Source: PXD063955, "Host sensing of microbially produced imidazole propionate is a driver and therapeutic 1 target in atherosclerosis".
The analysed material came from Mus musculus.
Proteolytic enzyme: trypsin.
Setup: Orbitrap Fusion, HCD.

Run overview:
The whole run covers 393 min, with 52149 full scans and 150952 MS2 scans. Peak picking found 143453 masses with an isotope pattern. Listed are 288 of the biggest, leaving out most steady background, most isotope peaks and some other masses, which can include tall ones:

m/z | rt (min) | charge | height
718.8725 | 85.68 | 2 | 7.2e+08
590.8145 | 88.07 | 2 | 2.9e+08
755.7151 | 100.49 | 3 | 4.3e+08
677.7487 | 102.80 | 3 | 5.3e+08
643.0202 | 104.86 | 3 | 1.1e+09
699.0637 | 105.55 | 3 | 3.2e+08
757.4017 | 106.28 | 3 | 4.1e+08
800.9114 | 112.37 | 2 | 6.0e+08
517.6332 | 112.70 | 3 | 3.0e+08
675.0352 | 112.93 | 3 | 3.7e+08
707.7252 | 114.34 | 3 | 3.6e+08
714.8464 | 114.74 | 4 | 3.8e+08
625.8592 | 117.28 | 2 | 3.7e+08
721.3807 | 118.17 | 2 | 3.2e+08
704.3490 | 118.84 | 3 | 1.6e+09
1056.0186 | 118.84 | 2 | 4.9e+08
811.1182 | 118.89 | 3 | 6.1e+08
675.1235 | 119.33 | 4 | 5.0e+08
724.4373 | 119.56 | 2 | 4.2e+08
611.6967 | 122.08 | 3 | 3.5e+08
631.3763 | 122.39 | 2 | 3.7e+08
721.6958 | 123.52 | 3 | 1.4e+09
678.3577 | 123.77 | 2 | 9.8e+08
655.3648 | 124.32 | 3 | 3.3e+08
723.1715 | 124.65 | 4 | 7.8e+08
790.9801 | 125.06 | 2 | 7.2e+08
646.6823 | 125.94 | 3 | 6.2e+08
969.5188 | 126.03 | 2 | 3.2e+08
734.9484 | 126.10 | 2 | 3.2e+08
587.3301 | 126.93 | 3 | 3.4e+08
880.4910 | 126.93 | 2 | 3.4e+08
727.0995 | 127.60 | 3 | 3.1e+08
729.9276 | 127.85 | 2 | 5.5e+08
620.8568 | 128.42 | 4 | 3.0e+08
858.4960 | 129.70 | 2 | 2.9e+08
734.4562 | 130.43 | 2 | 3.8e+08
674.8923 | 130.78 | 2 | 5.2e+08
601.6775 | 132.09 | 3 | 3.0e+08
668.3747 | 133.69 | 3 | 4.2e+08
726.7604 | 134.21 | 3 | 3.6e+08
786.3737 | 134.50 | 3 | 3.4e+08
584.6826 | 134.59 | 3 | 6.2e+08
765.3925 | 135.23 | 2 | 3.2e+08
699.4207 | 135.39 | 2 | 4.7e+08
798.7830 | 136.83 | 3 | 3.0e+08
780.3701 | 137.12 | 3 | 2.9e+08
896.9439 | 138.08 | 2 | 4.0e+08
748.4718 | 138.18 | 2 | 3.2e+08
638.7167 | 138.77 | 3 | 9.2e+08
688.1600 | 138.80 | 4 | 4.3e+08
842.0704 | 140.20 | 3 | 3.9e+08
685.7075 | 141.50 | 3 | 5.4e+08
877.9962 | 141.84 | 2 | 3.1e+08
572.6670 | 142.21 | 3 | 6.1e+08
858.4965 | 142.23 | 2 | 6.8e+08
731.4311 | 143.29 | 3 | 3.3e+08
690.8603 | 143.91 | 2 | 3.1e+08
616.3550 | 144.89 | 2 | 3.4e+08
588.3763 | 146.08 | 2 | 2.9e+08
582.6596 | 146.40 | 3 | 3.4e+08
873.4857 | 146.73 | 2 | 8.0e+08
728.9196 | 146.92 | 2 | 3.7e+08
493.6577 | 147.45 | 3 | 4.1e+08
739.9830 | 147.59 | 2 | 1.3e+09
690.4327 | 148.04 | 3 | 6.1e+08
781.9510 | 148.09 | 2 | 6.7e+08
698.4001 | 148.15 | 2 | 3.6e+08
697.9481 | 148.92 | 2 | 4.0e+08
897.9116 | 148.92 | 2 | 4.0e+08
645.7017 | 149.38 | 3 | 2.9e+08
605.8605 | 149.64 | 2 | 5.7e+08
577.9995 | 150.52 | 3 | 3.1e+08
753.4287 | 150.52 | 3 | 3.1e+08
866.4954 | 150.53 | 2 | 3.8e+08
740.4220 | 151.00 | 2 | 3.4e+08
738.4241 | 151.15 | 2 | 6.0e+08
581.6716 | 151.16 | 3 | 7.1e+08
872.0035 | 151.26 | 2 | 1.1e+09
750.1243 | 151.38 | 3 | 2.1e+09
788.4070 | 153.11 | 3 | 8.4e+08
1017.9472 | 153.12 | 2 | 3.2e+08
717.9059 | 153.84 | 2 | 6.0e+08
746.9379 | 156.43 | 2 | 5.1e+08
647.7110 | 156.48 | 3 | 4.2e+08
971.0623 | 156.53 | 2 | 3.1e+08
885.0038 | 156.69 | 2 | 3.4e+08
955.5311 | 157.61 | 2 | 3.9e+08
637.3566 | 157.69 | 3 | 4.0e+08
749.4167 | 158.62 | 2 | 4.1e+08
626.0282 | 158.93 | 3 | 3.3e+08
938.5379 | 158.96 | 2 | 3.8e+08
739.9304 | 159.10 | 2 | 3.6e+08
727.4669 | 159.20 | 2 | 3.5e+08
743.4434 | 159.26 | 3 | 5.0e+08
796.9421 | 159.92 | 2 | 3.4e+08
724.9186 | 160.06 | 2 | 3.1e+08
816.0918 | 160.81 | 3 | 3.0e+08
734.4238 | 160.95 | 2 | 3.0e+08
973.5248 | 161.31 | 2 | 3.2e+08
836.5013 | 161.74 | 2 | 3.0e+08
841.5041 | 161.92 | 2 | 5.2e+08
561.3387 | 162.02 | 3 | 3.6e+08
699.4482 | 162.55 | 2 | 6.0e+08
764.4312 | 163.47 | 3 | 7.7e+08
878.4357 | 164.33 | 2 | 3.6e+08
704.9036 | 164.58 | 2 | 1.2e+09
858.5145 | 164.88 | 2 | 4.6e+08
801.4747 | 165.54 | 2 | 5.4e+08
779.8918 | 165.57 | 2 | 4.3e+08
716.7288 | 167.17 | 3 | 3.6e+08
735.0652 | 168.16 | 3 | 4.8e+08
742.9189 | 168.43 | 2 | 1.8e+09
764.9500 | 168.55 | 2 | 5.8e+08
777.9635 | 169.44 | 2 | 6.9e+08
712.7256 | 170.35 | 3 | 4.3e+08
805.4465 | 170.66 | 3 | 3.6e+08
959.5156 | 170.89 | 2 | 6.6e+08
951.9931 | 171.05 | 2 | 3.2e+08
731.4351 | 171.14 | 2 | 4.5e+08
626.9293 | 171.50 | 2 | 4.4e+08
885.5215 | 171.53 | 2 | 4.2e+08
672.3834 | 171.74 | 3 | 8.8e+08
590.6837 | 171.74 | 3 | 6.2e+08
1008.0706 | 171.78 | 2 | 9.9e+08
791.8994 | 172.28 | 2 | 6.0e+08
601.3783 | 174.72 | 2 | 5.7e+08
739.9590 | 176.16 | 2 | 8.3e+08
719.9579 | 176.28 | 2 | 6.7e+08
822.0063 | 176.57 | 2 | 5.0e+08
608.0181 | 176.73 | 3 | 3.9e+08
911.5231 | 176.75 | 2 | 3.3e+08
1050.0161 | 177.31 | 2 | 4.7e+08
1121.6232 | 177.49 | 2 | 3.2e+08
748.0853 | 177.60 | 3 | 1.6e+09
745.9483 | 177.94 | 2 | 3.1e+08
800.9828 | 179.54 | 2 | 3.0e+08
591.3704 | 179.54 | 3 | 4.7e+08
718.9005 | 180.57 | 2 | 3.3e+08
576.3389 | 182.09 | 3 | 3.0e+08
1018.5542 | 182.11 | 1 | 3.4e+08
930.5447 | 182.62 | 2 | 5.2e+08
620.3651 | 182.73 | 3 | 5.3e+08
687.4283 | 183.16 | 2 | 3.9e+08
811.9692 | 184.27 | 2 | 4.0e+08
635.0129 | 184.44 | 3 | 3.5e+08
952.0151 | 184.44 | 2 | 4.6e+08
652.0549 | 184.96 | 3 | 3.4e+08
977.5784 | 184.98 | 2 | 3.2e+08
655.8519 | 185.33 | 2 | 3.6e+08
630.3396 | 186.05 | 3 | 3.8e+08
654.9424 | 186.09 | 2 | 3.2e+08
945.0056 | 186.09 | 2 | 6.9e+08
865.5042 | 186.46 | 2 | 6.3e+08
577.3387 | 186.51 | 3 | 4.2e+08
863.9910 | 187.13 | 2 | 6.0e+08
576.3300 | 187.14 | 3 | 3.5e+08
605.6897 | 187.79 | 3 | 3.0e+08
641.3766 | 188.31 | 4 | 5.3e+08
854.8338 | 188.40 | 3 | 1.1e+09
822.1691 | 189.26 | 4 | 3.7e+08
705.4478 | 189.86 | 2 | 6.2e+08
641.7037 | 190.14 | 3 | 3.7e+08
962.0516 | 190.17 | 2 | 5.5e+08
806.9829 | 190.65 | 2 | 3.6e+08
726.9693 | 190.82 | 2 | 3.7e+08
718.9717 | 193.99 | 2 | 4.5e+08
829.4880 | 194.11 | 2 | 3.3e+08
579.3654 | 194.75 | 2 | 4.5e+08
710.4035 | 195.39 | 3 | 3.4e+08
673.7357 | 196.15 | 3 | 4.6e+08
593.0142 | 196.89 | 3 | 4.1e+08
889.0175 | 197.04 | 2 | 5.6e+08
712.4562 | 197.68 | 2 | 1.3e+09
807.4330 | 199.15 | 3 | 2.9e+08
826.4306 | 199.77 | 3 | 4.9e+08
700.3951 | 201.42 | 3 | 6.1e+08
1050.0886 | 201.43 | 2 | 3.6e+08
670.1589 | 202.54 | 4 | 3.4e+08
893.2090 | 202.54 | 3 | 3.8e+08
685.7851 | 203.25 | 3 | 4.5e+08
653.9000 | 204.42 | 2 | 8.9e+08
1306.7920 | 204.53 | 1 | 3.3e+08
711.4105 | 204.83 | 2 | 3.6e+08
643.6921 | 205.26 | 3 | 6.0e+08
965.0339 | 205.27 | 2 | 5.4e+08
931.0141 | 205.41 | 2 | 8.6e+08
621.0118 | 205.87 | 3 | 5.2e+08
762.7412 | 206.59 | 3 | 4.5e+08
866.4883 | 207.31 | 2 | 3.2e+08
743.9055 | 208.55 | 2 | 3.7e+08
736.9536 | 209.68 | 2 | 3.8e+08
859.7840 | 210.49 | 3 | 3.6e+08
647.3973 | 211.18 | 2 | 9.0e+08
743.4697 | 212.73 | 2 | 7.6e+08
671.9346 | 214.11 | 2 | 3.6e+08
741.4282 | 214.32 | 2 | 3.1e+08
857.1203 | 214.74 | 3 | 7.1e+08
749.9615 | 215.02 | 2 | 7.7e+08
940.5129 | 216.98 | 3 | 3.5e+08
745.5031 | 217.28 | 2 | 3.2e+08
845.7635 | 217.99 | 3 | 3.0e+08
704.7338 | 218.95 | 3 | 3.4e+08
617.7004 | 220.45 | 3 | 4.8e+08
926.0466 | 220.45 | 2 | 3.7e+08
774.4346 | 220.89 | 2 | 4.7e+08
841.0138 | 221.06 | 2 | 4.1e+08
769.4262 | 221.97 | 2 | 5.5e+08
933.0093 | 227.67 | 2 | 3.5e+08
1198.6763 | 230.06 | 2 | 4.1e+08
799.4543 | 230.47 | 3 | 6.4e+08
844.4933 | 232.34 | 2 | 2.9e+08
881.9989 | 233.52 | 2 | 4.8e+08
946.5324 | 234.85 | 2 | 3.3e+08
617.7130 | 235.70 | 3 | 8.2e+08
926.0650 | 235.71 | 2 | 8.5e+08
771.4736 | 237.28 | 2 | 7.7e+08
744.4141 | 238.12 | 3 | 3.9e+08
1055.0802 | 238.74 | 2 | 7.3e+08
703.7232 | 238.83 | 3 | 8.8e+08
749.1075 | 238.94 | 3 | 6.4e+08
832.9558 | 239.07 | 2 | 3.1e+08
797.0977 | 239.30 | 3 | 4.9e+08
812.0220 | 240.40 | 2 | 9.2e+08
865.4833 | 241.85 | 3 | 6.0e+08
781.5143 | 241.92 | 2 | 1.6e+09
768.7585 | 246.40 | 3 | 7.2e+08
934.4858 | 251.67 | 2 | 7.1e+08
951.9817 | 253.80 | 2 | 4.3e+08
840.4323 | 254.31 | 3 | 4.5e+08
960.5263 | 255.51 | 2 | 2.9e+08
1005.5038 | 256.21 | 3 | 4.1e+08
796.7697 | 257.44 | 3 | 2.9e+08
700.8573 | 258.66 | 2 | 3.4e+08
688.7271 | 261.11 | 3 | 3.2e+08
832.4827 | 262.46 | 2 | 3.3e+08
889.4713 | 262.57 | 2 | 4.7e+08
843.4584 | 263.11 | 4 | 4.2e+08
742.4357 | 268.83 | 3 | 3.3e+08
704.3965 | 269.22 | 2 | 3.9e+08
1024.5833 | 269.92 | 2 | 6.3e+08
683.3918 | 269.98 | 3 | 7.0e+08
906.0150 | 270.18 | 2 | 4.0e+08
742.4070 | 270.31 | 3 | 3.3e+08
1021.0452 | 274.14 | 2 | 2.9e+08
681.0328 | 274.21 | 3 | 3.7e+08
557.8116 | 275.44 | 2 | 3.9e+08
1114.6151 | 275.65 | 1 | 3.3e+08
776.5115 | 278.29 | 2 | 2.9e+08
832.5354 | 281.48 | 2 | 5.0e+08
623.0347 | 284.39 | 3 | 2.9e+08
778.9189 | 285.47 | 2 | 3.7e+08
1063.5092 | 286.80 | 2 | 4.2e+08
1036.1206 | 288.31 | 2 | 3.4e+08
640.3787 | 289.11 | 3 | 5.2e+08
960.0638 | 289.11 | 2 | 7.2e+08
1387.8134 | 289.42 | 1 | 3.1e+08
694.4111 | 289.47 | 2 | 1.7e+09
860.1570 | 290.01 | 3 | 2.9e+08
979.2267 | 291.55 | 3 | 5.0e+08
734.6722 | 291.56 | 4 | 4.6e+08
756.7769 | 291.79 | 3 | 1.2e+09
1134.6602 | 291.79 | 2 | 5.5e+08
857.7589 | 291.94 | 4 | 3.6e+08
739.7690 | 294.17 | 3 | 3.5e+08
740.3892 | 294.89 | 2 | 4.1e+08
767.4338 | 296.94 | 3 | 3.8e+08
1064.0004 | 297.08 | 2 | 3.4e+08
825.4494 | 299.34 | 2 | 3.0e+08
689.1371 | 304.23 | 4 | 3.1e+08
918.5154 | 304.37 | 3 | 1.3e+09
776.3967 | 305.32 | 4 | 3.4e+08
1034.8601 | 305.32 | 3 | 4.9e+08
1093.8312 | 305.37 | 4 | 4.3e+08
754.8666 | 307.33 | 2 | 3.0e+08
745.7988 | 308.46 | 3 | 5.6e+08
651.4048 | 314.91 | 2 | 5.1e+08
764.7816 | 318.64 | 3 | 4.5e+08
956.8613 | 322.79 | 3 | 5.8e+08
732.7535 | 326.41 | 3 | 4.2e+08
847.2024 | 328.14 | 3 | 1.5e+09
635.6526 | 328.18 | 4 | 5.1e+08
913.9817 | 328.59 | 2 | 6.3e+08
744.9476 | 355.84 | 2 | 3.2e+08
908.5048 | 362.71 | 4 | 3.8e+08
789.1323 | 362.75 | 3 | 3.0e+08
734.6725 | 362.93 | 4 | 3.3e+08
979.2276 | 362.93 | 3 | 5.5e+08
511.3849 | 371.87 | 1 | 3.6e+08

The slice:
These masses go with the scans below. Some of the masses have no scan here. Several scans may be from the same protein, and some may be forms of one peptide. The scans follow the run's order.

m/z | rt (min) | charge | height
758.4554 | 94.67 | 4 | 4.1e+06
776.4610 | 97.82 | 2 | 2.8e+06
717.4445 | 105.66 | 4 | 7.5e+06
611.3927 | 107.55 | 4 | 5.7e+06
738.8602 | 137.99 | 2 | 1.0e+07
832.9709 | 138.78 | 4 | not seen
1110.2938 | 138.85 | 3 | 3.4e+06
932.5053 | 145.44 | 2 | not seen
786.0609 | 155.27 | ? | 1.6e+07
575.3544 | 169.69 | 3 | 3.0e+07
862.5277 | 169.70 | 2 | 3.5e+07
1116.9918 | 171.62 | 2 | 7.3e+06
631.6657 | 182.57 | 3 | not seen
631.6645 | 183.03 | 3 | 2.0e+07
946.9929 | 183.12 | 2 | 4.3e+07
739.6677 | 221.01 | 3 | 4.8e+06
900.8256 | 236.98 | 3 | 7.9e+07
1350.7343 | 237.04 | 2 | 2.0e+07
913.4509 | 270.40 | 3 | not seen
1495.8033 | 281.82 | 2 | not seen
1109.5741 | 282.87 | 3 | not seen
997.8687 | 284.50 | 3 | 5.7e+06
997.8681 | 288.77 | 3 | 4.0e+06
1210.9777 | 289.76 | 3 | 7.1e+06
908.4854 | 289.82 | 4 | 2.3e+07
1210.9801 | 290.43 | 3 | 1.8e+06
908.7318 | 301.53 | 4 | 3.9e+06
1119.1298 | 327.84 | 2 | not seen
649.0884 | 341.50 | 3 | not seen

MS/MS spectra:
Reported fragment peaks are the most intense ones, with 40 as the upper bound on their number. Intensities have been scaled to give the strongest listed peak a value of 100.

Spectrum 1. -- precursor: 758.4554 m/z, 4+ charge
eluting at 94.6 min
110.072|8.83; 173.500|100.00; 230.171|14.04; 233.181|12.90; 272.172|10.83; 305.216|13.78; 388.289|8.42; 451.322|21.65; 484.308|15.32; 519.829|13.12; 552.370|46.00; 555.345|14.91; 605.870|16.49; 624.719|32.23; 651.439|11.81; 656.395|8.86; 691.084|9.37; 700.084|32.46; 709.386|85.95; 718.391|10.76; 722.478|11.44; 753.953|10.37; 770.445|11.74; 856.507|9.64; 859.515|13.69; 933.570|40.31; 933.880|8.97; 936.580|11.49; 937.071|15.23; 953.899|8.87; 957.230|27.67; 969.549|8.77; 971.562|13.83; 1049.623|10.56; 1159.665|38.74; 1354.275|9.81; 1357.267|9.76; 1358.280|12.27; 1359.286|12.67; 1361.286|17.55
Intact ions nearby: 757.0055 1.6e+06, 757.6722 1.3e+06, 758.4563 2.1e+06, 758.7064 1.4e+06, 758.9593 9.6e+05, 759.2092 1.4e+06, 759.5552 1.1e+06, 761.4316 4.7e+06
Top candidate: [TMTpro]-K[TMTpro]TEAATTAGK[TMTpro]PEPNAVTK[TMTpro] (very high)
From: Microtubule-associated protein 4 (Map4, P27546)
Peak assignments: 552.37 y2, 933.57 y6, 1159.67 y8, 700.08 b12(3+), 624.72 b10(3+), 451.32 y1, 605.87 b6(2+), 484.31 b3(2+), 555.35 b5(2+), 305.22 cleaved tag, 519.83 b4(2+), 651.44 y3, 770.45 b14(3+), 936.58 b10(2+), 722.48 y4, 1049.62 b12(2+), 753.95 parent-18(4+), 656.40 b7(2+)

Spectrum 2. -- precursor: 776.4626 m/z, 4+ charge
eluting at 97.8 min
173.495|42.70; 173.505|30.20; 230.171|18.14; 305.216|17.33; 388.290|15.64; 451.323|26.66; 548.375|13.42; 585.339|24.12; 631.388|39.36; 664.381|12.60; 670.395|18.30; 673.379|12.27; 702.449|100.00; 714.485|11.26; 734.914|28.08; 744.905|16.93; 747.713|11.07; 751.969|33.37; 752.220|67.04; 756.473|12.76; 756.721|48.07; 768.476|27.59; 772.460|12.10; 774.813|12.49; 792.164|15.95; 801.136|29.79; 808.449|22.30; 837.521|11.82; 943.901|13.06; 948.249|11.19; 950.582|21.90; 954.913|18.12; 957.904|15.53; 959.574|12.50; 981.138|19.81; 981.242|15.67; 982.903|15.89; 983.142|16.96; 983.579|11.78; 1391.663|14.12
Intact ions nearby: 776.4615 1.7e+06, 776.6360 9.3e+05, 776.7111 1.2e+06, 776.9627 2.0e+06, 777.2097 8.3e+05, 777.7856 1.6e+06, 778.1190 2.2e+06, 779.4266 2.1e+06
Top candidate: [TMTpro]-RTS[Phospho]PSK[TMTpro]PSSAPALK[TMTpro]PGPK[TMTpro] (moderate); [TMTpro]-RTSPS[Phospho]K[TMTpro]PSSAPALK[TMTpro]PGPK[TMTpro] (very low)
From: Microtubule-associated protein 4 (Map4, P27546), if the peptide is right
Peak assignments (best match): 702.45 y4, 752.22 parent-98(4+) M+1, 631.39 b3-98, 751.97 parent-98(4+), 801.14 b14(3+), 451.32 y1, 305.22 cleaved tag, 792.16 y15(3+), 548.38 y2, 664.38 b6-18(2+), 673.38 b6(2+), 714.49 internal PALK[TMTpro]

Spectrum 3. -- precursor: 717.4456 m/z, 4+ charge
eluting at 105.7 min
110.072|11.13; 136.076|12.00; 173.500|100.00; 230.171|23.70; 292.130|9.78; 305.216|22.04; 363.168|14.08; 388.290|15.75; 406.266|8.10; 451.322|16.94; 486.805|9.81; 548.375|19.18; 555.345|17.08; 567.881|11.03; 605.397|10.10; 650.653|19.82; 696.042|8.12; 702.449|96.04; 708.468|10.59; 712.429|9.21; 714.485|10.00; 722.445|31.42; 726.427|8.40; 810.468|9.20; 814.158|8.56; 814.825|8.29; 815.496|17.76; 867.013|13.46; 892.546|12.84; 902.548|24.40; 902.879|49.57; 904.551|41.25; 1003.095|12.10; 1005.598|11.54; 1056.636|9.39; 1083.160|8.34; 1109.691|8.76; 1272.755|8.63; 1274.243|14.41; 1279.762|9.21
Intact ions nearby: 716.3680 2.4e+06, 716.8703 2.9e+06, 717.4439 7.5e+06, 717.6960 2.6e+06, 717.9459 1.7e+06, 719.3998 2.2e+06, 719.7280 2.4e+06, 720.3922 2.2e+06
Top candidate: [TMTpro]-TSPSK[TMTpro]PSSAPALK[TMTpro]PGPK[TMTpro] (very high)
From: Microtubule-associated protein 4 (Map4, P27546)
Peak assignments: 702.45 y4, 722.45 b13(3+), 305.22 cleaved tag, 548.38 y2, 555.35 b5(2+), 451.32 y1, 867.01 b12(2+), 567.88 y5(2+), 708.47 y8(2+), 605.40 y3, 714.49 internal PALK[TMTpro], 810.47 b11(2+), 1109.69 b5, 726.43 b9(2+), 1083.16 b13(2+), 406.27 b1

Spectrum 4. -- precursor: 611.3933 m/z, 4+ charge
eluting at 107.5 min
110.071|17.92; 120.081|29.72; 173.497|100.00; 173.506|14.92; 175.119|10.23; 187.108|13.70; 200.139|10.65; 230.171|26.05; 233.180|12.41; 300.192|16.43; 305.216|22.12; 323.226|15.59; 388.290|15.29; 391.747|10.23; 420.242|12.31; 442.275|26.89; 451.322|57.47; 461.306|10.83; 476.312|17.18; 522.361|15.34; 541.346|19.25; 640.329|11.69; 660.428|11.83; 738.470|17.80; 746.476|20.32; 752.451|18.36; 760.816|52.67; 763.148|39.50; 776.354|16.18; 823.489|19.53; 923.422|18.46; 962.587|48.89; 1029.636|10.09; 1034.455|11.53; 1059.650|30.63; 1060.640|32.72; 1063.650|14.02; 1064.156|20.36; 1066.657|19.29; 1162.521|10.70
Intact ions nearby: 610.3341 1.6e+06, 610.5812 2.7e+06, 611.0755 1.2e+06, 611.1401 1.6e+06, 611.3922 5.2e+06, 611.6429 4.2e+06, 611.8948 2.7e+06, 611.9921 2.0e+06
Top candidate: [TMTpro]-DVK[TMTpro]PK[TMTpro]PITEAK[TMTpro] (very high)
From: Microtubule-associated protein 4 (Map4, P27546)
Peak assignments: 451.32 y1, 962.59 y6, 305.22 cleaved tag, 746.48 y8(2+), 752.45 y4, 476.31 b3(2+), 522.36 y2, 420.24 b1

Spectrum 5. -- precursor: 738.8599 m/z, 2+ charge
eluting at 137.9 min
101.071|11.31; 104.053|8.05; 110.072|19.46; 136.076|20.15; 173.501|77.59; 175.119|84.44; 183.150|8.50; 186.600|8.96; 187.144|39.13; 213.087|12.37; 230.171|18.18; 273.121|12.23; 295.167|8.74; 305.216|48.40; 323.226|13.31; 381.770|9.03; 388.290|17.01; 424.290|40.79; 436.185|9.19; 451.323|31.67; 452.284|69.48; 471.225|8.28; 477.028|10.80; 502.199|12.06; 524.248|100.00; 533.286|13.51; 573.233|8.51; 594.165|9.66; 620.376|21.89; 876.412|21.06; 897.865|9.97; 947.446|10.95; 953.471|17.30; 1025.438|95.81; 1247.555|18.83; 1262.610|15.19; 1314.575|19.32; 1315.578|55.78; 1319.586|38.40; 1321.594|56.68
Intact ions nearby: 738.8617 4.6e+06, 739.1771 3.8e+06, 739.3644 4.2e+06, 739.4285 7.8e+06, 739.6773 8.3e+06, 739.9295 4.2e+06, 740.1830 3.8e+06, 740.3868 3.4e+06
Top candidate: [TMTpro]-FPAMSDAYDR (moderate)
From: Purine nucleoside phosphorylase (Pnp, P23492), if the peptide is right
Peak assignments: 524.25 y4, 1025.44 y9, 175.12 y1, 452.28 b1, 305.22 cleaved tag, 424.29 a1, 620.38 b3, 136.08 Imm-Y, 953.47 b6, 273.12 y2-17, 502.20 internal PAMSD, 436.19 y3-17, 573.23 internal PAMSDA, 104.05 Imm-M

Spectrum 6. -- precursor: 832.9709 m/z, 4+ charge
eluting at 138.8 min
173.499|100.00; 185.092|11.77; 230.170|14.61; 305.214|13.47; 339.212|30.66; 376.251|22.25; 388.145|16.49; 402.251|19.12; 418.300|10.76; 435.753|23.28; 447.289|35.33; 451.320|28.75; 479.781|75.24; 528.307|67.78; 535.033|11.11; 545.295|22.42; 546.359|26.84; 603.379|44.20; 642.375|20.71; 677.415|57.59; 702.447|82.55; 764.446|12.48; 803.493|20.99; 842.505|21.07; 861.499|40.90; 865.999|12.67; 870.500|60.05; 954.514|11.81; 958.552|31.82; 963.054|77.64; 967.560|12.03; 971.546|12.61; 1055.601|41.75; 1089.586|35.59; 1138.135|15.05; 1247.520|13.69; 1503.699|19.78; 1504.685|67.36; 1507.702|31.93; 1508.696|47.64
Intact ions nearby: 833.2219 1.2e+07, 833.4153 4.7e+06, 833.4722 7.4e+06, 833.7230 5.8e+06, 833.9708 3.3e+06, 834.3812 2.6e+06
Top candidate: [TMTpro]-AAVGVTGNDITTPPNK[TMTpro]EPPPSPEK[TMTpro] (very high)
From: Microtubule-associated protein 4 (Map4, P27546)
Peak assignments: 702.45 b5, 963.05 y12(2+), 479.78 y6(2+), 528.31 y7(2+), 870.50 internal PPNK[TMTpro]E, 677.42 y3, 603.38 b4, 1055.60 y7, 861.50 y5, 1089.59 b9, 447.29 b2, 958.55 y6, 339.21 y3(2+), 451.32 y1, 546.36 b3, 376.25 b1, 842.51 b7-18, 803.49 b6, 642.38 y12(3+), 388.15 internal TGND, 305.21 cleaved tag, 866.00 y10(2+), 764.45 y4, 967.56 internal PPNK[TMTpro]EP, 185.09 internal PS

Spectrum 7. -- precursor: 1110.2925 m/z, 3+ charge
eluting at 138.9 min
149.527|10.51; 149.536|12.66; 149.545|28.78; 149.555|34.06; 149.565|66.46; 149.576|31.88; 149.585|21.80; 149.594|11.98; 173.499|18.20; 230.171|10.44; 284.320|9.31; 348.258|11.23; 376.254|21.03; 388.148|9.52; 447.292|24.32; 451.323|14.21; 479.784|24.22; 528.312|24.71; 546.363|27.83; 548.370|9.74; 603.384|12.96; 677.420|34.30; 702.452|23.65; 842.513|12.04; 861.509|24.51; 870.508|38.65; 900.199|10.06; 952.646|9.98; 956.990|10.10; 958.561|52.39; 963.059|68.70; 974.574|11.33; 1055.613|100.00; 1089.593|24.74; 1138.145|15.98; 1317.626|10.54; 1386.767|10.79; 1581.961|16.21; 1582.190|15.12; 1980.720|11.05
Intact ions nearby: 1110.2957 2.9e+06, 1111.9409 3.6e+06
The same neutral mass as scan 6, at another charge and at about the same time. Shared peaks include scan 6's y1, y3, y5, y6, y6(2+), y7, y7(2+) and y12(2+).
Top candidate: [TMTpro]-AAVGVTGNDITTPPNK[TMTpro]EPPPSPEK[TMTpro] (very high)
From: Microtubule-associated protein 4 (Map4, P27546)
Peak assignments: 1055.61 y7, 963.06 y12(2+), 958.56 y6, 870.51 internal PPNK[TMTpro]E, 677.42 y3, 546.36 b3, 1089.59 b9, 528.31 y7(2+), 861.51 y5, 447.29 b2, 479.78 y6(2+), 702.45 b5, 376.25 b1, 451.32 y1, 603.38 b4, 842.51 b7-18, 974.57 b8, 348.26 a1, 1386.77 b12-18, 388.15 internal TGND

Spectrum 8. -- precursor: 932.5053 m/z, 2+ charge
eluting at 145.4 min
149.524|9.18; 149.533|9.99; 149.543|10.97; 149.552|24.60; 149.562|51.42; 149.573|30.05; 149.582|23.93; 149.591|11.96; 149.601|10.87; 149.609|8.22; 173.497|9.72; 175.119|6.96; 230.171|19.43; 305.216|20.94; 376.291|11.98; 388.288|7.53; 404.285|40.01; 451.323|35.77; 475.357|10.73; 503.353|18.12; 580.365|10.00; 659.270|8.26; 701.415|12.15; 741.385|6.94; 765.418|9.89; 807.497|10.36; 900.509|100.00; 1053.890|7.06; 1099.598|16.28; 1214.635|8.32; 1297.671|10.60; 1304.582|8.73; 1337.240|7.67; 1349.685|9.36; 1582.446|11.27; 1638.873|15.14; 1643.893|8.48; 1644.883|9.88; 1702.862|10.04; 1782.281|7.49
Top candidate: [TMTpro]-VVM[Oxidation]DYENLEK[TMTpro] (very high)
From: Purine nucleoside phosphorylase (Pnp, P23492)
Peak assignments: 900.51 parent-64(2+), 404.29 b1, 451.32 y1, 305.22 cleaved tag, 503.35 b2, 1099.60 y6, 701.42 b4-64, 376.29 a1, 475.36 a2, 1297.67 y8-64, 807.50 y4, 580.37 y2, 765.42 b4, 1214.64 y7

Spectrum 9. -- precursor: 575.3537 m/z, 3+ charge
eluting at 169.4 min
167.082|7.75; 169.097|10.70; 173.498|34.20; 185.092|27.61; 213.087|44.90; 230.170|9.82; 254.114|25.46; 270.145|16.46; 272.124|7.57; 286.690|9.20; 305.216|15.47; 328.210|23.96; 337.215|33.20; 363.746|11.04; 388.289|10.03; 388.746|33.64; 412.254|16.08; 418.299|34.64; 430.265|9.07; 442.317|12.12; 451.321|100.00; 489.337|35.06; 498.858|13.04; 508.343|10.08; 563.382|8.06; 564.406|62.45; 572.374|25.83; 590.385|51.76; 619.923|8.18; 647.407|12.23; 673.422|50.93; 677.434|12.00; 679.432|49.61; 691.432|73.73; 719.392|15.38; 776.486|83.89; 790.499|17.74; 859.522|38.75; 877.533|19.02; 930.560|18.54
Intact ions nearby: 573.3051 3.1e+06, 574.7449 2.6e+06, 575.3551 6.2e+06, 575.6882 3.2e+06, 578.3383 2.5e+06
Top candidate: [TMTpro]-LATTVSAPDLK[TMTpro] (very high)
From: Microtubule-associated protein 4 (Map4, P27546)
Peak assignments: 451.32 y1, 776.49 y4, 691.43 b4, 564.41 y2, 590.39 b3, 673.42 b4-18, 679.43 y3, 213.09 internal PD, 859.52 b6-18, 489.34 b2, 418.30 b1, 388.75 y4(2+), 185.09 internal PD-28, 572.37 b3-18, 877.53 b6, 930.56 b7-18, 790.50 b5, 305.22 cleaved tag, 169.10 internal AP

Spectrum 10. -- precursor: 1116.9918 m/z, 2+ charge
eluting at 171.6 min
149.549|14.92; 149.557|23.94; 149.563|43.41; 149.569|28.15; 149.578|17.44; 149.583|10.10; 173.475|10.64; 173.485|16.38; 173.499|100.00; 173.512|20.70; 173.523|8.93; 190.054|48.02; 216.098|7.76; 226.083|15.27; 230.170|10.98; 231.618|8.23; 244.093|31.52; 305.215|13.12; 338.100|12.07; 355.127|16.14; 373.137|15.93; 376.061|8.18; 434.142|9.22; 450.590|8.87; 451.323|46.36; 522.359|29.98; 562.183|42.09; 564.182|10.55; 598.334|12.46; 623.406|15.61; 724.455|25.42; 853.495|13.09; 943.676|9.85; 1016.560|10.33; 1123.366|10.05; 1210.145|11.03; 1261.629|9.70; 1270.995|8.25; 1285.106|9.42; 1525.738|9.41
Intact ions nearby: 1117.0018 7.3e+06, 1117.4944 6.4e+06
Top candidate: [Acetyl]-M[Oxidation]ENEFTYEDYETTAK[TMTpro] (very high)
From: Purine nucleoside phosphorylase (Pnp, P23492)
Peak assignments: 190.05 b1, 451.32 y1, 562.18 b4, 522.36 y2, 724.46 y4, 355.13 internal ENE-18, 373.14 internal ENE, 623.41 y3, 305.22 cleaved tag, 853.50 y5, 1016.56 y6

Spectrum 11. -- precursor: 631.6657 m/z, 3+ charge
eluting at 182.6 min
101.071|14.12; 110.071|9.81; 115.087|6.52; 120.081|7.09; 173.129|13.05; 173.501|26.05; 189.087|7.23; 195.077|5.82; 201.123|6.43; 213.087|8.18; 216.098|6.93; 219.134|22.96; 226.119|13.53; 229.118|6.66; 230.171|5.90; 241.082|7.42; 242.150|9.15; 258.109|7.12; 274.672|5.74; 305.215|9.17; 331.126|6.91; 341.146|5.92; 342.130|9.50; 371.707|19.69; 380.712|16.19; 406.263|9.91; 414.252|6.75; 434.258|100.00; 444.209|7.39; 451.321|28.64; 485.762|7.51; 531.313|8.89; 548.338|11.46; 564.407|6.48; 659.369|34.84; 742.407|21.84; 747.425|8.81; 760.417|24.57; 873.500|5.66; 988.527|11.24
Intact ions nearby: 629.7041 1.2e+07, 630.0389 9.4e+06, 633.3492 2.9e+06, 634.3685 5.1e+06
Top candidate: [TMTpro]-EPQTLDSQIQETSI (very high)
From: Microtubule-associated protein 4 (Map4, P27546)
Peak assignments: 434.26 b1, 659.37 b3, 760.42 b4, 219.13 y2, 742.41 b4-18, 101.07 Imm-Q, 226.12 internal PQ, 988.53 b6, 406.26 a1, 305.22 cleaved tag, 242.15 internal QI, 531.31 b2, 444.21 internal LDSQ, 189.09 internal TS, 258.11 internal QE, 216.10 internal SQ, 331.13 internal DSQ, 229.12 internal LD, 201.12 y2-18, 873.50 b5

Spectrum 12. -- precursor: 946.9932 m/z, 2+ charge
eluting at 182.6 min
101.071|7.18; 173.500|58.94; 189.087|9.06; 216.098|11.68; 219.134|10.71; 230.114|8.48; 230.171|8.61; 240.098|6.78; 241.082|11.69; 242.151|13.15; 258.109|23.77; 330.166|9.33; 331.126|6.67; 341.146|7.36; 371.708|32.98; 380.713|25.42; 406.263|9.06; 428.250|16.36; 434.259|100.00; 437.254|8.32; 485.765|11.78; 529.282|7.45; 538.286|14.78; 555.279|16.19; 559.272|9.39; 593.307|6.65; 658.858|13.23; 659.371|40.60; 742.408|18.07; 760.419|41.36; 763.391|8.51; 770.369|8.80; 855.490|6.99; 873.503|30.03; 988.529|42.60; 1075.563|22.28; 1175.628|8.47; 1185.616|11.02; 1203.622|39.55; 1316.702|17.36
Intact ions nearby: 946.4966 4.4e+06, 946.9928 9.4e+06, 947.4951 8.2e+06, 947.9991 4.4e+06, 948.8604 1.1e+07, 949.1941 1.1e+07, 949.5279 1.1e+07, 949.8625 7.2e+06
The same neutral mass as scan 11, in a different charge state and at about the same time. Recurring here: scan 11's b1, b3, b4, b5, b6 and y2.
Top candidate: [TMTpro]-EPQTLDSQIQETSI (very high)
From: Microtubule-associated protein 4 (Map4, P27546)
Peak assignments: 434.26 b1, 988.53 b6, 760.42 b4, 659.37 b3, 1203.62 b8, 873.50 b5, 258.11 internal QE, 1075.56 b7, 742.41 b4-18, 1316.70 b9, 555.28 internal PQTLD, 242.15 internal QI, 216.10 internal SQ, 1185.62 b8-18, 219.13 y2, 559.27 y5-18, 330.17 internal TLD, 406.26 a1, 189.09 internal TS, 230.11 internal QT, 1175.63 a8, 101.07 Imm-Q, 855.49 b5-18, 240.10 internal QE-18, 331.13 internal DSQ

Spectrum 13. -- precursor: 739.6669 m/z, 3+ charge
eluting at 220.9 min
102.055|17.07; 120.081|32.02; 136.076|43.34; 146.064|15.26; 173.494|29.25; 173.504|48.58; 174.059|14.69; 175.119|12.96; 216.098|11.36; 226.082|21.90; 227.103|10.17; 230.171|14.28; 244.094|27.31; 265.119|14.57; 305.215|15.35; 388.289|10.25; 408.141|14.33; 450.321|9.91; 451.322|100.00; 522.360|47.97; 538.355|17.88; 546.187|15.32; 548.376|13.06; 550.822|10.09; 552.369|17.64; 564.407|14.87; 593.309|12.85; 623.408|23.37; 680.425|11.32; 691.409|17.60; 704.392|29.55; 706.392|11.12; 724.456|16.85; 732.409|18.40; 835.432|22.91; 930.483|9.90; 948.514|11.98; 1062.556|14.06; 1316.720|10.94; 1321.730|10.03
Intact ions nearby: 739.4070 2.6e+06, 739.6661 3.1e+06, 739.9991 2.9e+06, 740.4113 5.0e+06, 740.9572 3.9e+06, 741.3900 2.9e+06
Against scan 10, the neutral mass is about 15.99 Da lighter. The peaks in common include scan 10's y1, y2, y3 and y4. Moved by the same mass: that scan's b1 to 174.06, b4 to 546.19.
Top candidate: [Acetyl]-MENEFTYEDYETTAK[TMTpro] (high)
From: Purine nucleoside phosphorylase (Pnp, P23492)
Peak assignments: 451.32 y1, 522.36 y2, 136.08 Imm-Y, 120.08 Imm-F, 623.41 y3, 102.06 Imm-E, 724.46 y4, 305.22 cleaved tag, 546.19 b4, 146.06 a1, 174.06 b1, 408.14 internal YED
Probably co-isolated: [TMTpro]-C[Carbamidomethyl]QLEINFNTLQTK[TMTpro]/3 at m/z 739.75, with 552.37 y2, 593.31 b2, 680.43 y3, 706.39 b3, 835.43 b4, 948.51 b5, 1062.56 b6

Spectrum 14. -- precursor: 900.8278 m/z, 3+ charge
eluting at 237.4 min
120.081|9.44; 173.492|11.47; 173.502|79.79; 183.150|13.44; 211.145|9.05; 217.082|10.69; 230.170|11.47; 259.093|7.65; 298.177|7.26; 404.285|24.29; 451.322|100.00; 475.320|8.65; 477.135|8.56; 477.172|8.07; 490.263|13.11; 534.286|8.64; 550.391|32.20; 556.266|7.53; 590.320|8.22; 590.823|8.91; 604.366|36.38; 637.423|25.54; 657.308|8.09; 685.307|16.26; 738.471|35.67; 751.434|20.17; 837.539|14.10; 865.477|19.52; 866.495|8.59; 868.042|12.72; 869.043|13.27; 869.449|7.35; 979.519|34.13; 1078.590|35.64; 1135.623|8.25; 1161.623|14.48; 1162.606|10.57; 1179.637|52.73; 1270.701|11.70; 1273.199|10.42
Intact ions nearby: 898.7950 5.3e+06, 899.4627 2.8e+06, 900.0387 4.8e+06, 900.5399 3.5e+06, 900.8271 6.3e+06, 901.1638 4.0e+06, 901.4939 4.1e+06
Top candidate: [TMTpro]-VAEFNNVTPLSEEEVTSVK[TMTpro] (very high)
From: Microtubule-associated protein 4 (Map4, P27546)
Peak assignments: 451.32 y1, 1179.64 b8, 604.37 b3, 738.47 y4, 1078.59 b7, 979.52 b6, 550.39 y2, 637.42 y3, 404.29 b1, 751.43 b4, 865.48 b5, 685.31 internal PLSEEE, 1161.62 b8-18, 837.54 y5, 183.15 internal PL-28, 217.08 internal SE, 1162.61 b8-17, 120.08 Imm-F, 211.15 internal PL, 475.32 b2, 259.09 internal EE, 556.27 internal PLSEE, 298.18 internal VTP

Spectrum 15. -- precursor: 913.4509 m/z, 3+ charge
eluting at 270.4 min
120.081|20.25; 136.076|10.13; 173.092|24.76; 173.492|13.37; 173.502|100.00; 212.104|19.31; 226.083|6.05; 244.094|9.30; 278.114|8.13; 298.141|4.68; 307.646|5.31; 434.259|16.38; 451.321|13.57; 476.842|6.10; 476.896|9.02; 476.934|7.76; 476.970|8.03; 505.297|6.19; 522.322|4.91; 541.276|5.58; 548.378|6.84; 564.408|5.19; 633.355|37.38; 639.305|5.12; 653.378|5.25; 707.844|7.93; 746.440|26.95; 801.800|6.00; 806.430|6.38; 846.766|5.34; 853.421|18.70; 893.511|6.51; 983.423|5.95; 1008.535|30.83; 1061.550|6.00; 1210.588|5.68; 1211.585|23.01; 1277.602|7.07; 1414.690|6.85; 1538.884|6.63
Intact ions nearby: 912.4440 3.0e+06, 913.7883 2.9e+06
Top candidate: [TMTpro]-EAQIFDYNEIPNFPQSTVQGH (very high)
From: Purine nucleoside phosphorylase (Pnp, P23492)
Peak assignments: 633.36 b3, 1008.54 b6, 746.44 b4, 1211.59 y11, 120.08 Imm-F, 212.10 y4-17(2+), 853.42 y8, 434.26 b1, 136.08 Imm-Y, 244.09 internal NE, 278.11 internal YN, 1414.69 b9, 893.51 b5, 505.30 b2, 226.08 internal NE-18, 541.28 y5

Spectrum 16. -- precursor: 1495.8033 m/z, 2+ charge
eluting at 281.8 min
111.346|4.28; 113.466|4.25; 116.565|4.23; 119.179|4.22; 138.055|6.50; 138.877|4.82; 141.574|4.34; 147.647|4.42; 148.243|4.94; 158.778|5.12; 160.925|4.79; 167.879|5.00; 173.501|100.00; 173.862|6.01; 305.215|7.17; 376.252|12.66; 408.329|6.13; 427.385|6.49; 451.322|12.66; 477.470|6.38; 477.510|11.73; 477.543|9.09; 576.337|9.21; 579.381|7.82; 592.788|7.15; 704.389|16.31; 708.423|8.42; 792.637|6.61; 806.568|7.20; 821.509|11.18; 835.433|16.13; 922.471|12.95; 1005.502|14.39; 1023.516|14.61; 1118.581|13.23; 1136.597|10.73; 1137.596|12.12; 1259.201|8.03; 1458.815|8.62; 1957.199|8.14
Top candidate: [TMTpro]-AAEQMSTLPIDAPSPLENLEQK[TMTpro] (very high)
From: Microtubule-associated protein 4 (Map4, P27546)
Peak assignments: 704.39 b4, 835.43 b5, 1023.52 b7, 1005.50 b7-18, 1118.58 b8-18, 922.47 b6, 376.25 b1, 451.32 y1, 1137.60 b8 M+1, 821.51 y4, 1136.60 b8, 576.34 b3, 1458.82 y10, 708.42 y3, 579.38 y2, 305.22 cleaved tag

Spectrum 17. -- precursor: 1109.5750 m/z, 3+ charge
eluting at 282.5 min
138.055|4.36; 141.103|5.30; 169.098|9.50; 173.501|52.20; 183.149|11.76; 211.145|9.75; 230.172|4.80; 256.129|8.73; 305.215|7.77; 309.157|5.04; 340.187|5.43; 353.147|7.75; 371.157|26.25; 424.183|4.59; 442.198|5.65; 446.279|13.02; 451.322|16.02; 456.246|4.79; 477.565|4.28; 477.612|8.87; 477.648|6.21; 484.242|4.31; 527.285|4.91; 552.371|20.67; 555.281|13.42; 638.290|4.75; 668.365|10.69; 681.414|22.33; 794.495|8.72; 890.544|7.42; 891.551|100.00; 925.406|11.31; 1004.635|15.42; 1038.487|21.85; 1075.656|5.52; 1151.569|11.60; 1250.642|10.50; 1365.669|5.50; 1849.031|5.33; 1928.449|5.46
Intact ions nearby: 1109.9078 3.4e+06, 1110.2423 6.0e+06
Top candidate: NADLHSGTELIVDNSMAPASDLALPLETK[TMTpro] (high)
From: Microtubule-associated protein 4 (Map4, P27546)
Peak assignments: 891.55 y5, 371.16 internal PASD, 681.41 y3, 1038.49 b10, 552.37 y2, 451.32 y1, 1004.64 y6, 555.28 internal PASDLA, 446.28 y5(2+), 183.15 internal LP-28, 1151.57 b11, 925.41 b9, 1250.64 b12, 211.15 internal LP, 169.10 internal AP, 256.13 internal PAS, 794.50 y4, 305.22 cleaved tag, 1365.67 b13, 340.19 internal PLE, 141.10 internal AP-28, 638.29 b6, 484.24 internal PASDL

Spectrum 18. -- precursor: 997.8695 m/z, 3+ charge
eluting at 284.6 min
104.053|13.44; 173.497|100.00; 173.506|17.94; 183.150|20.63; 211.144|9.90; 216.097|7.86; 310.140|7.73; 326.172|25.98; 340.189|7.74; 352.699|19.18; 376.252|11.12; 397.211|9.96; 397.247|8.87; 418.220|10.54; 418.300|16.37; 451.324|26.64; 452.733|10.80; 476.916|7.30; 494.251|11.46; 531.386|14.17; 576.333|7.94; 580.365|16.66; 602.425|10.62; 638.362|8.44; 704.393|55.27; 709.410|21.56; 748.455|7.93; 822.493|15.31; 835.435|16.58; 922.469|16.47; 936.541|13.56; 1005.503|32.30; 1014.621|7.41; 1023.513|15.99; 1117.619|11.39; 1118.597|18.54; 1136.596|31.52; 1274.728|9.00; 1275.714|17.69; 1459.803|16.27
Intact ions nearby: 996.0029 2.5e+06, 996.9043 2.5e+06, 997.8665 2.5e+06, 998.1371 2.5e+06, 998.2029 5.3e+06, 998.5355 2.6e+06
Relative to scan 16, the neutral mass is about 0.99 Da heavier. Recurring here: scan 16's b1, b3, b4, b5, b6, b7, b8 and y1. Shifted by that mass: scan 16's y2 to 580.37, y3 to 709.41, y4 to 822.49, y10 to 1459.80.
Top candidate: [TMTpro]-AAEQMSTLPIDAPSPLENLEQ[Deamidated]K[TMTpro] (very high)
From: Microtubule-associated protein 4 (Map4, P27546)
Peak assignments: 704.39 b4, 1005.50 b7-18, 1136.60 b8, 451.32 y1, 326.17 internal PID, 709.41 y3, 183.15 internal LP-28, 1118.60 b8-18, 1275.71 y8, 580.37 y2, 835.44 b5, 922.47 b6, 1459.80 y10, 1023.51 b7, 822.49 y4, 936.54 y5, 104.05 Imm-M, 376.25 b1, 397.21 internal PIDA, 211.14 internal LP, 638.36 y8(2+), 576.33 b3, 340.19 internal PLE

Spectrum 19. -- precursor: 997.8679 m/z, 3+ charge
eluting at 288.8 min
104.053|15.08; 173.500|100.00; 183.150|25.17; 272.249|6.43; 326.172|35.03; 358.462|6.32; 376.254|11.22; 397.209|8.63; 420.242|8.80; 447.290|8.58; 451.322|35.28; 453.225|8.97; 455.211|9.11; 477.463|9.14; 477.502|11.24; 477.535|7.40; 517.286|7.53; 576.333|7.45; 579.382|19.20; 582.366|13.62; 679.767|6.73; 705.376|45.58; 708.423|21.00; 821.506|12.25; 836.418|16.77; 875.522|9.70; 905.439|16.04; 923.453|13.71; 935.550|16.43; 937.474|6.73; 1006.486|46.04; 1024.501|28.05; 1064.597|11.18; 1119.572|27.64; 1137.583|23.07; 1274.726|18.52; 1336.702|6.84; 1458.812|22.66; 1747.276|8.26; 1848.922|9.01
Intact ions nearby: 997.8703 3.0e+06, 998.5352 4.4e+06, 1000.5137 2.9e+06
The same precursor as scan 18, but 4 min later. A modification may sit on another residue here, which would move the fragments between the two sites. The peaks in common include scan 18's b1, b3 and y1.
Top candidate: [TMTpro]-AAEQ[Deamidated]MSTLPIDAPSPLENLEQK[TMTpro] (very high)
From: Microtubule-associated protein 4 (Map4, P27546)
Peak assignments: 1006.49 b7-18, 705.38 b4, 451.32 y1, 326.17 internal PID, 1024.50 b7, 1119.57 b8-18, 1137.58 b8, 1458.81 y10, 708.42 y3, 579.38 y2, 1274.73 y8, 836.42 b5, 935.55 y5, 905.44 b6-18, 104.05 Imm-M, 923.45 b6, 821.51 y4, 376.25 b1, 1064.60 y6, 397.21 internal PIDA, 447.29 b2, 576.33 b3

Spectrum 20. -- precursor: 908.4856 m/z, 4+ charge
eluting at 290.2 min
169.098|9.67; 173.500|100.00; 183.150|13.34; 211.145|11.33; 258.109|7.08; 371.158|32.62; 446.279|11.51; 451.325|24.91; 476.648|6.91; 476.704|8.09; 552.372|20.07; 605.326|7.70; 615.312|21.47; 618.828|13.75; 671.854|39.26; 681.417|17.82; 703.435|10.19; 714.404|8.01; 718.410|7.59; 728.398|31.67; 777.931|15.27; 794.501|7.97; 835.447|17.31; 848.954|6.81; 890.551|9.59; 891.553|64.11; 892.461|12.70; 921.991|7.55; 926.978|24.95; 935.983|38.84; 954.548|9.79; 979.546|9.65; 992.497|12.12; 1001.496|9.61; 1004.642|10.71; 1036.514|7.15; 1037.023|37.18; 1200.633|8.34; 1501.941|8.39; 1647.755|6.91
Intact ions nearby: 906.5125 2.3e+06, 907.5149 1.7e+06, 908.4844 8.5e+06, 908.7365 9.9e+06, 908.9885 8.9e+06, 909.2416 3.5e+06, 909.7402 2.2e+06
Compared with scan 17, the neutral mass is about 304.21 Da heavier. Shared peaks include that scan's y1, y2, y3, y4, y5, y5(2+) and y6.
Top candidate: [TMTpro]-NADLHSGTELIVDNSMAPASDLALPLETK[TMTpro] (very high)
From: Microtubule-associated protein 4 (Map4, P27546)
Peak assignments: 891.55 y5, 671.85 b10(2+), 935.98 b15(2+), 1037.02 b17(2+), 371.16 internal PASD, 728.40 b11(2+), 926.98 b15-18(2+), 451.33 y1, 615.31 b9(2+), 552.37 y2, 681.42 y3, 835.45 b13(2+), 777.93 b12(2+), 183.15 internal LP-28, 892.46 b14(2+), 992.50 b16-18(2+), 446.28 y5(2+), 211.15 internal LP, 1004.64 y6, 169.10 internal AP, 1001.50 b16(2+), 794.50 y4, 605.33 b3, 718.41 b4

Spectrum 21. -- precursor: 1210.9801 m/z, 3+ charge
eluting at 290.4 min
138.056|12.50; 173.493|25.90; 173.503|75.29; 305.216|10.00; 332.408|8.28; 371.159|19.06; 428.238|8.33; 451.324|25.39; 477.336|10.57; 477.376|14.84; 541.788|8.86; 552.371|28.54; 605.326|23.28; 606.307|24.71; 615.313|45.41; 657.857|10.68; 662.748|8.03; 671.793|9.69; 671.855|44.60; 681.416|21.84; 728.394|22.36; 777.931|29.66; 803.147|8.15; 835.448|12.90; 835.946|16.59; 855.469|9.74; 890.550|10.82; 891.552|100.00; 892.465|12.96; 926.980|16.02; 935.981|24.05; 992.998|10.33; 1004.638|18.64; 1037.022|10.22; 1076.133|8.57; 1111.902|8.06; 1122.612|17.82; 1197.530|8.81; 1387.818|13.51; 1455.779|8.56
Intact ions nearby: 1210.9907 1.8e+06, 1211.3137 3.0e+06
Same neutral mass as scan 20, at another charge and at about the same time. The peaks in common include that scan's b14(2+), b15(2+), b17(2+), y1, y2, y3, y5 and y6.
Top candidate: [TMTpro]-NADLHSGTELIVDNSMAPASDLALPLETK[TMTpro] (very high)
From: Microtubule-associated protein 4 (Map4, P27546)
Peak assignments: 891.55 y5, 615.31 b9(2+), 671.86 b10(2+), 777.93 b12(2+), 552.37 y2, 451.32 y1, 606.31 b9-18(2+), 935.98 b15(2+), 605.33 b3, 728.39 b11(2+), 681.42 y3, 371.16 internal PASD, 1004.64 y6, 835.95 b13(2+) M+1, 926.98 b15-18(2+), 892.47 b14(2+), 835.45 b13(2+), 993.00 b16-17(2+), 1037.02 b17(2+), 305.22 cleaved tag, 855.47 b5, 541.79 b8-18(2+), 1455.78 b11, 428.24 b5(2+)

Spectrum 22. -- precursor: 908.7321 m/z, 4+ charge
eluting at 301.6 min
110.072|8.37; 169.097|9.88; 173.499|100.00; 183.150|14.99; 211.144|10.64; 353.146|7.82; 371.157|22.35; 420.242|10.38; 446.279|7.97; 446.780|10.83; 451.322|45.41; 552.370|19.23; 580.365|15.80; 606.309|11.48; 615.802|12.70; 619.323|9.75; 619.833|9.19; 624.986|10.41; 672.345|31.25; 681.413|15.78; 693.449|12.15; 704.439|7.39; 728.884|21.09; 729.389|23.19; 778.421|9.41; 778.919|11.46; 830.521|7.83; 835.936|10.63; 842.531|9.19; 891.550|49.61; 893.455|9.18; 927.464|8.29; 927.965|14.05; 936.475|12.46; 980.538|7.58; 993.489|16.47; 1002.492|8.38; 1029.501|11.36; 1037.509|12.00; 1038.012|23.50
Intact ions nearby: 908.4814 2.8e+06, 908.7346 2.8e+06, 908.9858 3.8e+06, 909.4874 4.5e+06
Compared with scan 21, this peptide measures about 0.98 Da heavier. Recurring here: that scan's y1, y2, y3 and y5. Shifted by that mass, divided by the ion's charge: that scan's b3 to 606.31, b9(2+) to 615.80, b10(2+) to 672.35, b11(2+) to 728.88, b12(2+) to 778.42.
Top candidate: [TMTpro]-N[Deamidated]ADLHSGTELIVDNSMAPASDLALPLETK[TMTpro] (high)
From: Microtubule-associated protein 4 (Map4, P27546)
Peak assignments: 891.55 y5, 451.32 y1, 672.35 b10(2+), 1038.01 b17(2+) M+1, 729.39 b11(2+) M+1, 371.16 internal PASD, 728.88 b11(2+), 552.37 y2, 993.49 b16-17(2+), 681.41 y3, 183.15 internal LP-28, 927.97 b15-17(2+), 615.80 b9(2+), 936.48 b15(2+), 1037.51 b17(2+), 606.31 b3, 778.92 b12(2+) M+1, 211.14 internal LP, 835.94 b13(2+), 420.24 b1, 169.10 internal AP, 778.42 b12(2+), 110.07 Imm-H, 927.46 b15-18(2+), 446.28 y5(2+)

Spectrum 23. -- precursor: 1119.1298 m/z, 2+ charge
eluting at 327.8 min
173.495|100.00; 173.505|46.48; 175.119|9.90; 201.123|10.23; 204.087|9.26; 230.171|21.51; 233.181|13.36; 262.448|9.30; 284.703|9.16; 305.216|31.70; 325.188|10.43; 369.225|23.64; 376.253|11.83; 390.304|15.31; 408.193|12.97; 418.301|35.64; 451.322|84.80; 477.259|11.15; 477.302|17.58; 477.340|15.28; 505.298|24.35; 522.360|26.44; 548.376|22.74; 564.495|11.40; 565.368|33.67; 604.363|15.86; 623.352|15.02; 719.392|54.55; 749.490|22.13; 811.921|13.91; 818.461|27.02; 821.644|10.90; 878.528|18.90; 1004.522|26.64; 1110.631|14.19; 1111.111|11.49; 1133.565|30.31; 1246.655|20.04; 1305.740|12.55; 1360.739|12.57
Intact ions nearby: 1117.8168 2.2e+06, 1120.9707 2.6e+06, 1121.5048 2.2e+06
Top candidate: [TMTpro]-AEVDVADELLENLAK[TMTpro] (very high)
From: Golgi to ER traffic protein 4 homolog (Get4, Q9D1H7)
Peak assignments: 451.32 y1, 719.39 b4, 305.22 cleaved tag, 1133.57 b8, 818.46 b5, 1004.52 b7, 522.36 y2, 505.30 b2, 749.49 y4, 1246.66 b9, 878.53 y5, 477.30 a2, 604.36 b3, 1110.63 parent-17(2+), 376.25 b1

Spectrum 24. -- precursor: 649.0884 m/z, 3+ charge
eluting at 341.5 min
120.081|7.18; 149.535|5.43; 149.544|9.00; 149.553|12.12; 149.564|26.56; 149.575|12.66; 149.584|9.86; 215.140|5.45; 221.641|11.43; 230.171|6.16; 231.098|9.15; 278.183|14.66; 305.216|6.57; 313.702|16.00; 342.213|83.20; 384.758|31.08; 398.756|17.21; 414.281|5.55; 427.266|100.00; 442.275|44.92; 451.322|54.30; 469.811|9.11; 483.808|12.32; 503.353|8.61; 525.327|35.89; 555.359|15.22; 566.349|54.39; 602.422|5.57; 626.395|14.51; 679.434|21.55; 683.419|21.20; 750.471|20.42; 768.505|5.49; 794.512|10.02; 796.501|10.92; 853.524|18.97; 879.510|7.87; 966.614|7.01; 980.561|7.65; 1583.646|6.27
Top candidate: [TMTpro]-LHQLLALTLWK[TMTpro] as its M+1 isotope (moderate); [TMTpro]-HLQLLALTLWK[TMTpro] as its M+1 isotope (very low)
From: Golgi to ER traffic protein 4 homolog (Get4, Q9D1H7), if the peptide is right
Peak assignments (best match): 342.21 b3(2+), 451.32 y1, 683.42 b3, 398.76 b4(2+), 555.36 b2, 278.18 b2(2+), 796.50 b4, 305.22 cleaved tag, 768.51 a4

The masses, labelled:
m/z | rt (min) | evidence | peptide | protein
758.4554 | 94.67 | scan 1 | [TMTpro]-K[TMTpro]TEAATTAGK[TMTpro]PEPNAVTK[TMTpro] | Map4
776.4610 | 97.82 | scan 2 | [TMTpro]-RTS[Phospho]PSK[TMTpro]PSSAPALK[TMTpro]PGPK[TMTpro] (uncertain) | Map4, if the peptide is right
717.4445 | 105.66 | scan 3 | [TMTpro]-TSPSK[TMTpro]PSSAPALK[TMTpro]PGPK[TMTpro] | Map4
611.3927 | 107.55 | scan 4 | [TMTpro]-DVK[TMTpro]PK[TMTpro]PITEAK[TMTpro] | Map4
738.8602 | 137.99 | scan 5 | [TMTpro]-FPAMSDAYDR (uncertain) | Pnp, if the peptide is right
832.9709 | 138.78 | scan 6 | [TMTpro]-AAVGVTGNDITTPPNK[TMTpro]EPPPSPEK[TMTpro] | Map4
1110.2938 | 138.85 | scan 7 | [TMTpro]-AAVGVTGNDITTPPNK[TMTpro]EPPPSPEK[TMTpro] | Map4
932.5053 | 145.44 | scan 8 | [TMTpro]-VVM[Oxidation]DYENLEK[TMTpro] | Pnp
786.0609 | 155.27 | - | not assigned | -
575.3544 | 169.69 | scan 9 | [TMTpro]-LATTVSAPDLK[TMTpro] | Map4
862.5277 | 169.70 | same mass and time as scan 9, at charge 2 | [TMTpro]-LATTVSAPDLK[TMTpro] | Map4
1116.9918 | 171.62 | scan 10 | [Acetyl]-M[Oxidation]ENEFTYEDYETTAK[TMTpro] | Pnp
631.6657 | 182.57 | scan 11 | [TMTpro]-EPQTLDSQIQETSI | Map4
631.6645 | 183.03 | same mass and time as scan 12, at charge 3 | [TMTpro]-EPQTLDSQIQETSI | Map4
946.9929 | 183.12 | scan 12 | [TMTpro]-EPQTLDSQIQETSI | Map4
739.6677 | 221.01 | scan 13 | [Acetyl]-MENEFTYEDYETTAK[TMTpro] | Pnp
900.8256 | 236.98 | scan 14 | [TMTpro]-VAEFNNVTPLSEEEVTSVK[TMTpro] | Map4
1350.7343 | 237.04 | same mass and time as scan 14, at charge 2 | [TMTpro]-VAEFNNVTPLSEEEVTSVK[TMTpro] | Map4
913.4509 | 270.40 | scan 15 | [TMTpro]-EAQIFDYNEIPNFPQSTVQGH | Pnp
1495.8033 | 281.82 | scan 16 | [TMTpro]-AAEQMSTLPIDAPSPLENLEQK[TMTpro] | Map4
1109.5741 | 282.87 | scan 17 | NADLHSGTELIVDNSMAPASDLALPLETK[TMTpro] | Map4
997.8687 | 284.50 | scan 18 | [TMTpro]-AAEQMSTLPIDAPSPLENLEQ[Deamidated]K[TMTpro] | Map4
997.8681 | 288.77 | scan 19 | [TMTpro]-AAEQ[Deamidated]MSTLPIDAPSPLENLEQK[TMTpro] | Map4
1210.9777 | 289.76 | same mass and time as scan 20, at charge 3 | [TMTpro]-NADLHSGTELIVDNSMAPASDLALPLETK[TMTpro] | Map4
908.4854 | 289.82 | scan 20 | [TMTpro]-NADLHSGTELIVDNSMAPASDLALPLETK[TMTpro] | Map4
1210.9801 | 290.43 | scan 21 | [TMTpro]-NADLHSGTELIVDNSMAPASDLALPLETK[TMTpro] | Map4
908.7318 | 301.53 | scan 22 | [TMTpro]-N[Deamidated]ADLHSGTELIVDNSMAPASDLALPLETK[TMTpro] | Map4
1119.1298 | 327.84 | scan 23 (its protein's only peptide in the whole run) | [TMTpro]-AEVDVADELLENLAK[TMTpro] | Get4 (rests on one peptide)
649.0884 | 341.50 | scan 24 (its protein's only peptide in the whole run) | [TMTpro]-LHQLLALTLWK[TMTpro] as its M+1 isotope (uncertain) | Get4, if the peptide is right (rests on one peptide)

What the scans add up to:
- Scans 1, 3, 4, 6, 7, 9, 11, 12, 14, 16, 17, 18, 19, 20, 21 and 22: 9 peptides of Microtubule-associated protein 4 (Map4, P27546). These scans cover residues 496-514, 529-557, 604-625, 647-670, 743-753, 759-775, 896-906, 932-949 and 1112-1125 of its 1125 residues. Scan 2 may belong here too.
- Scans 8, 10, 13 and 15: 3 peptides of Purine nucleoside phosphorylase (Pnp, P23492). These scans cover residues 1-15, 44-64 and 245-254 of its 289 residues. Scan 5 may belong here too.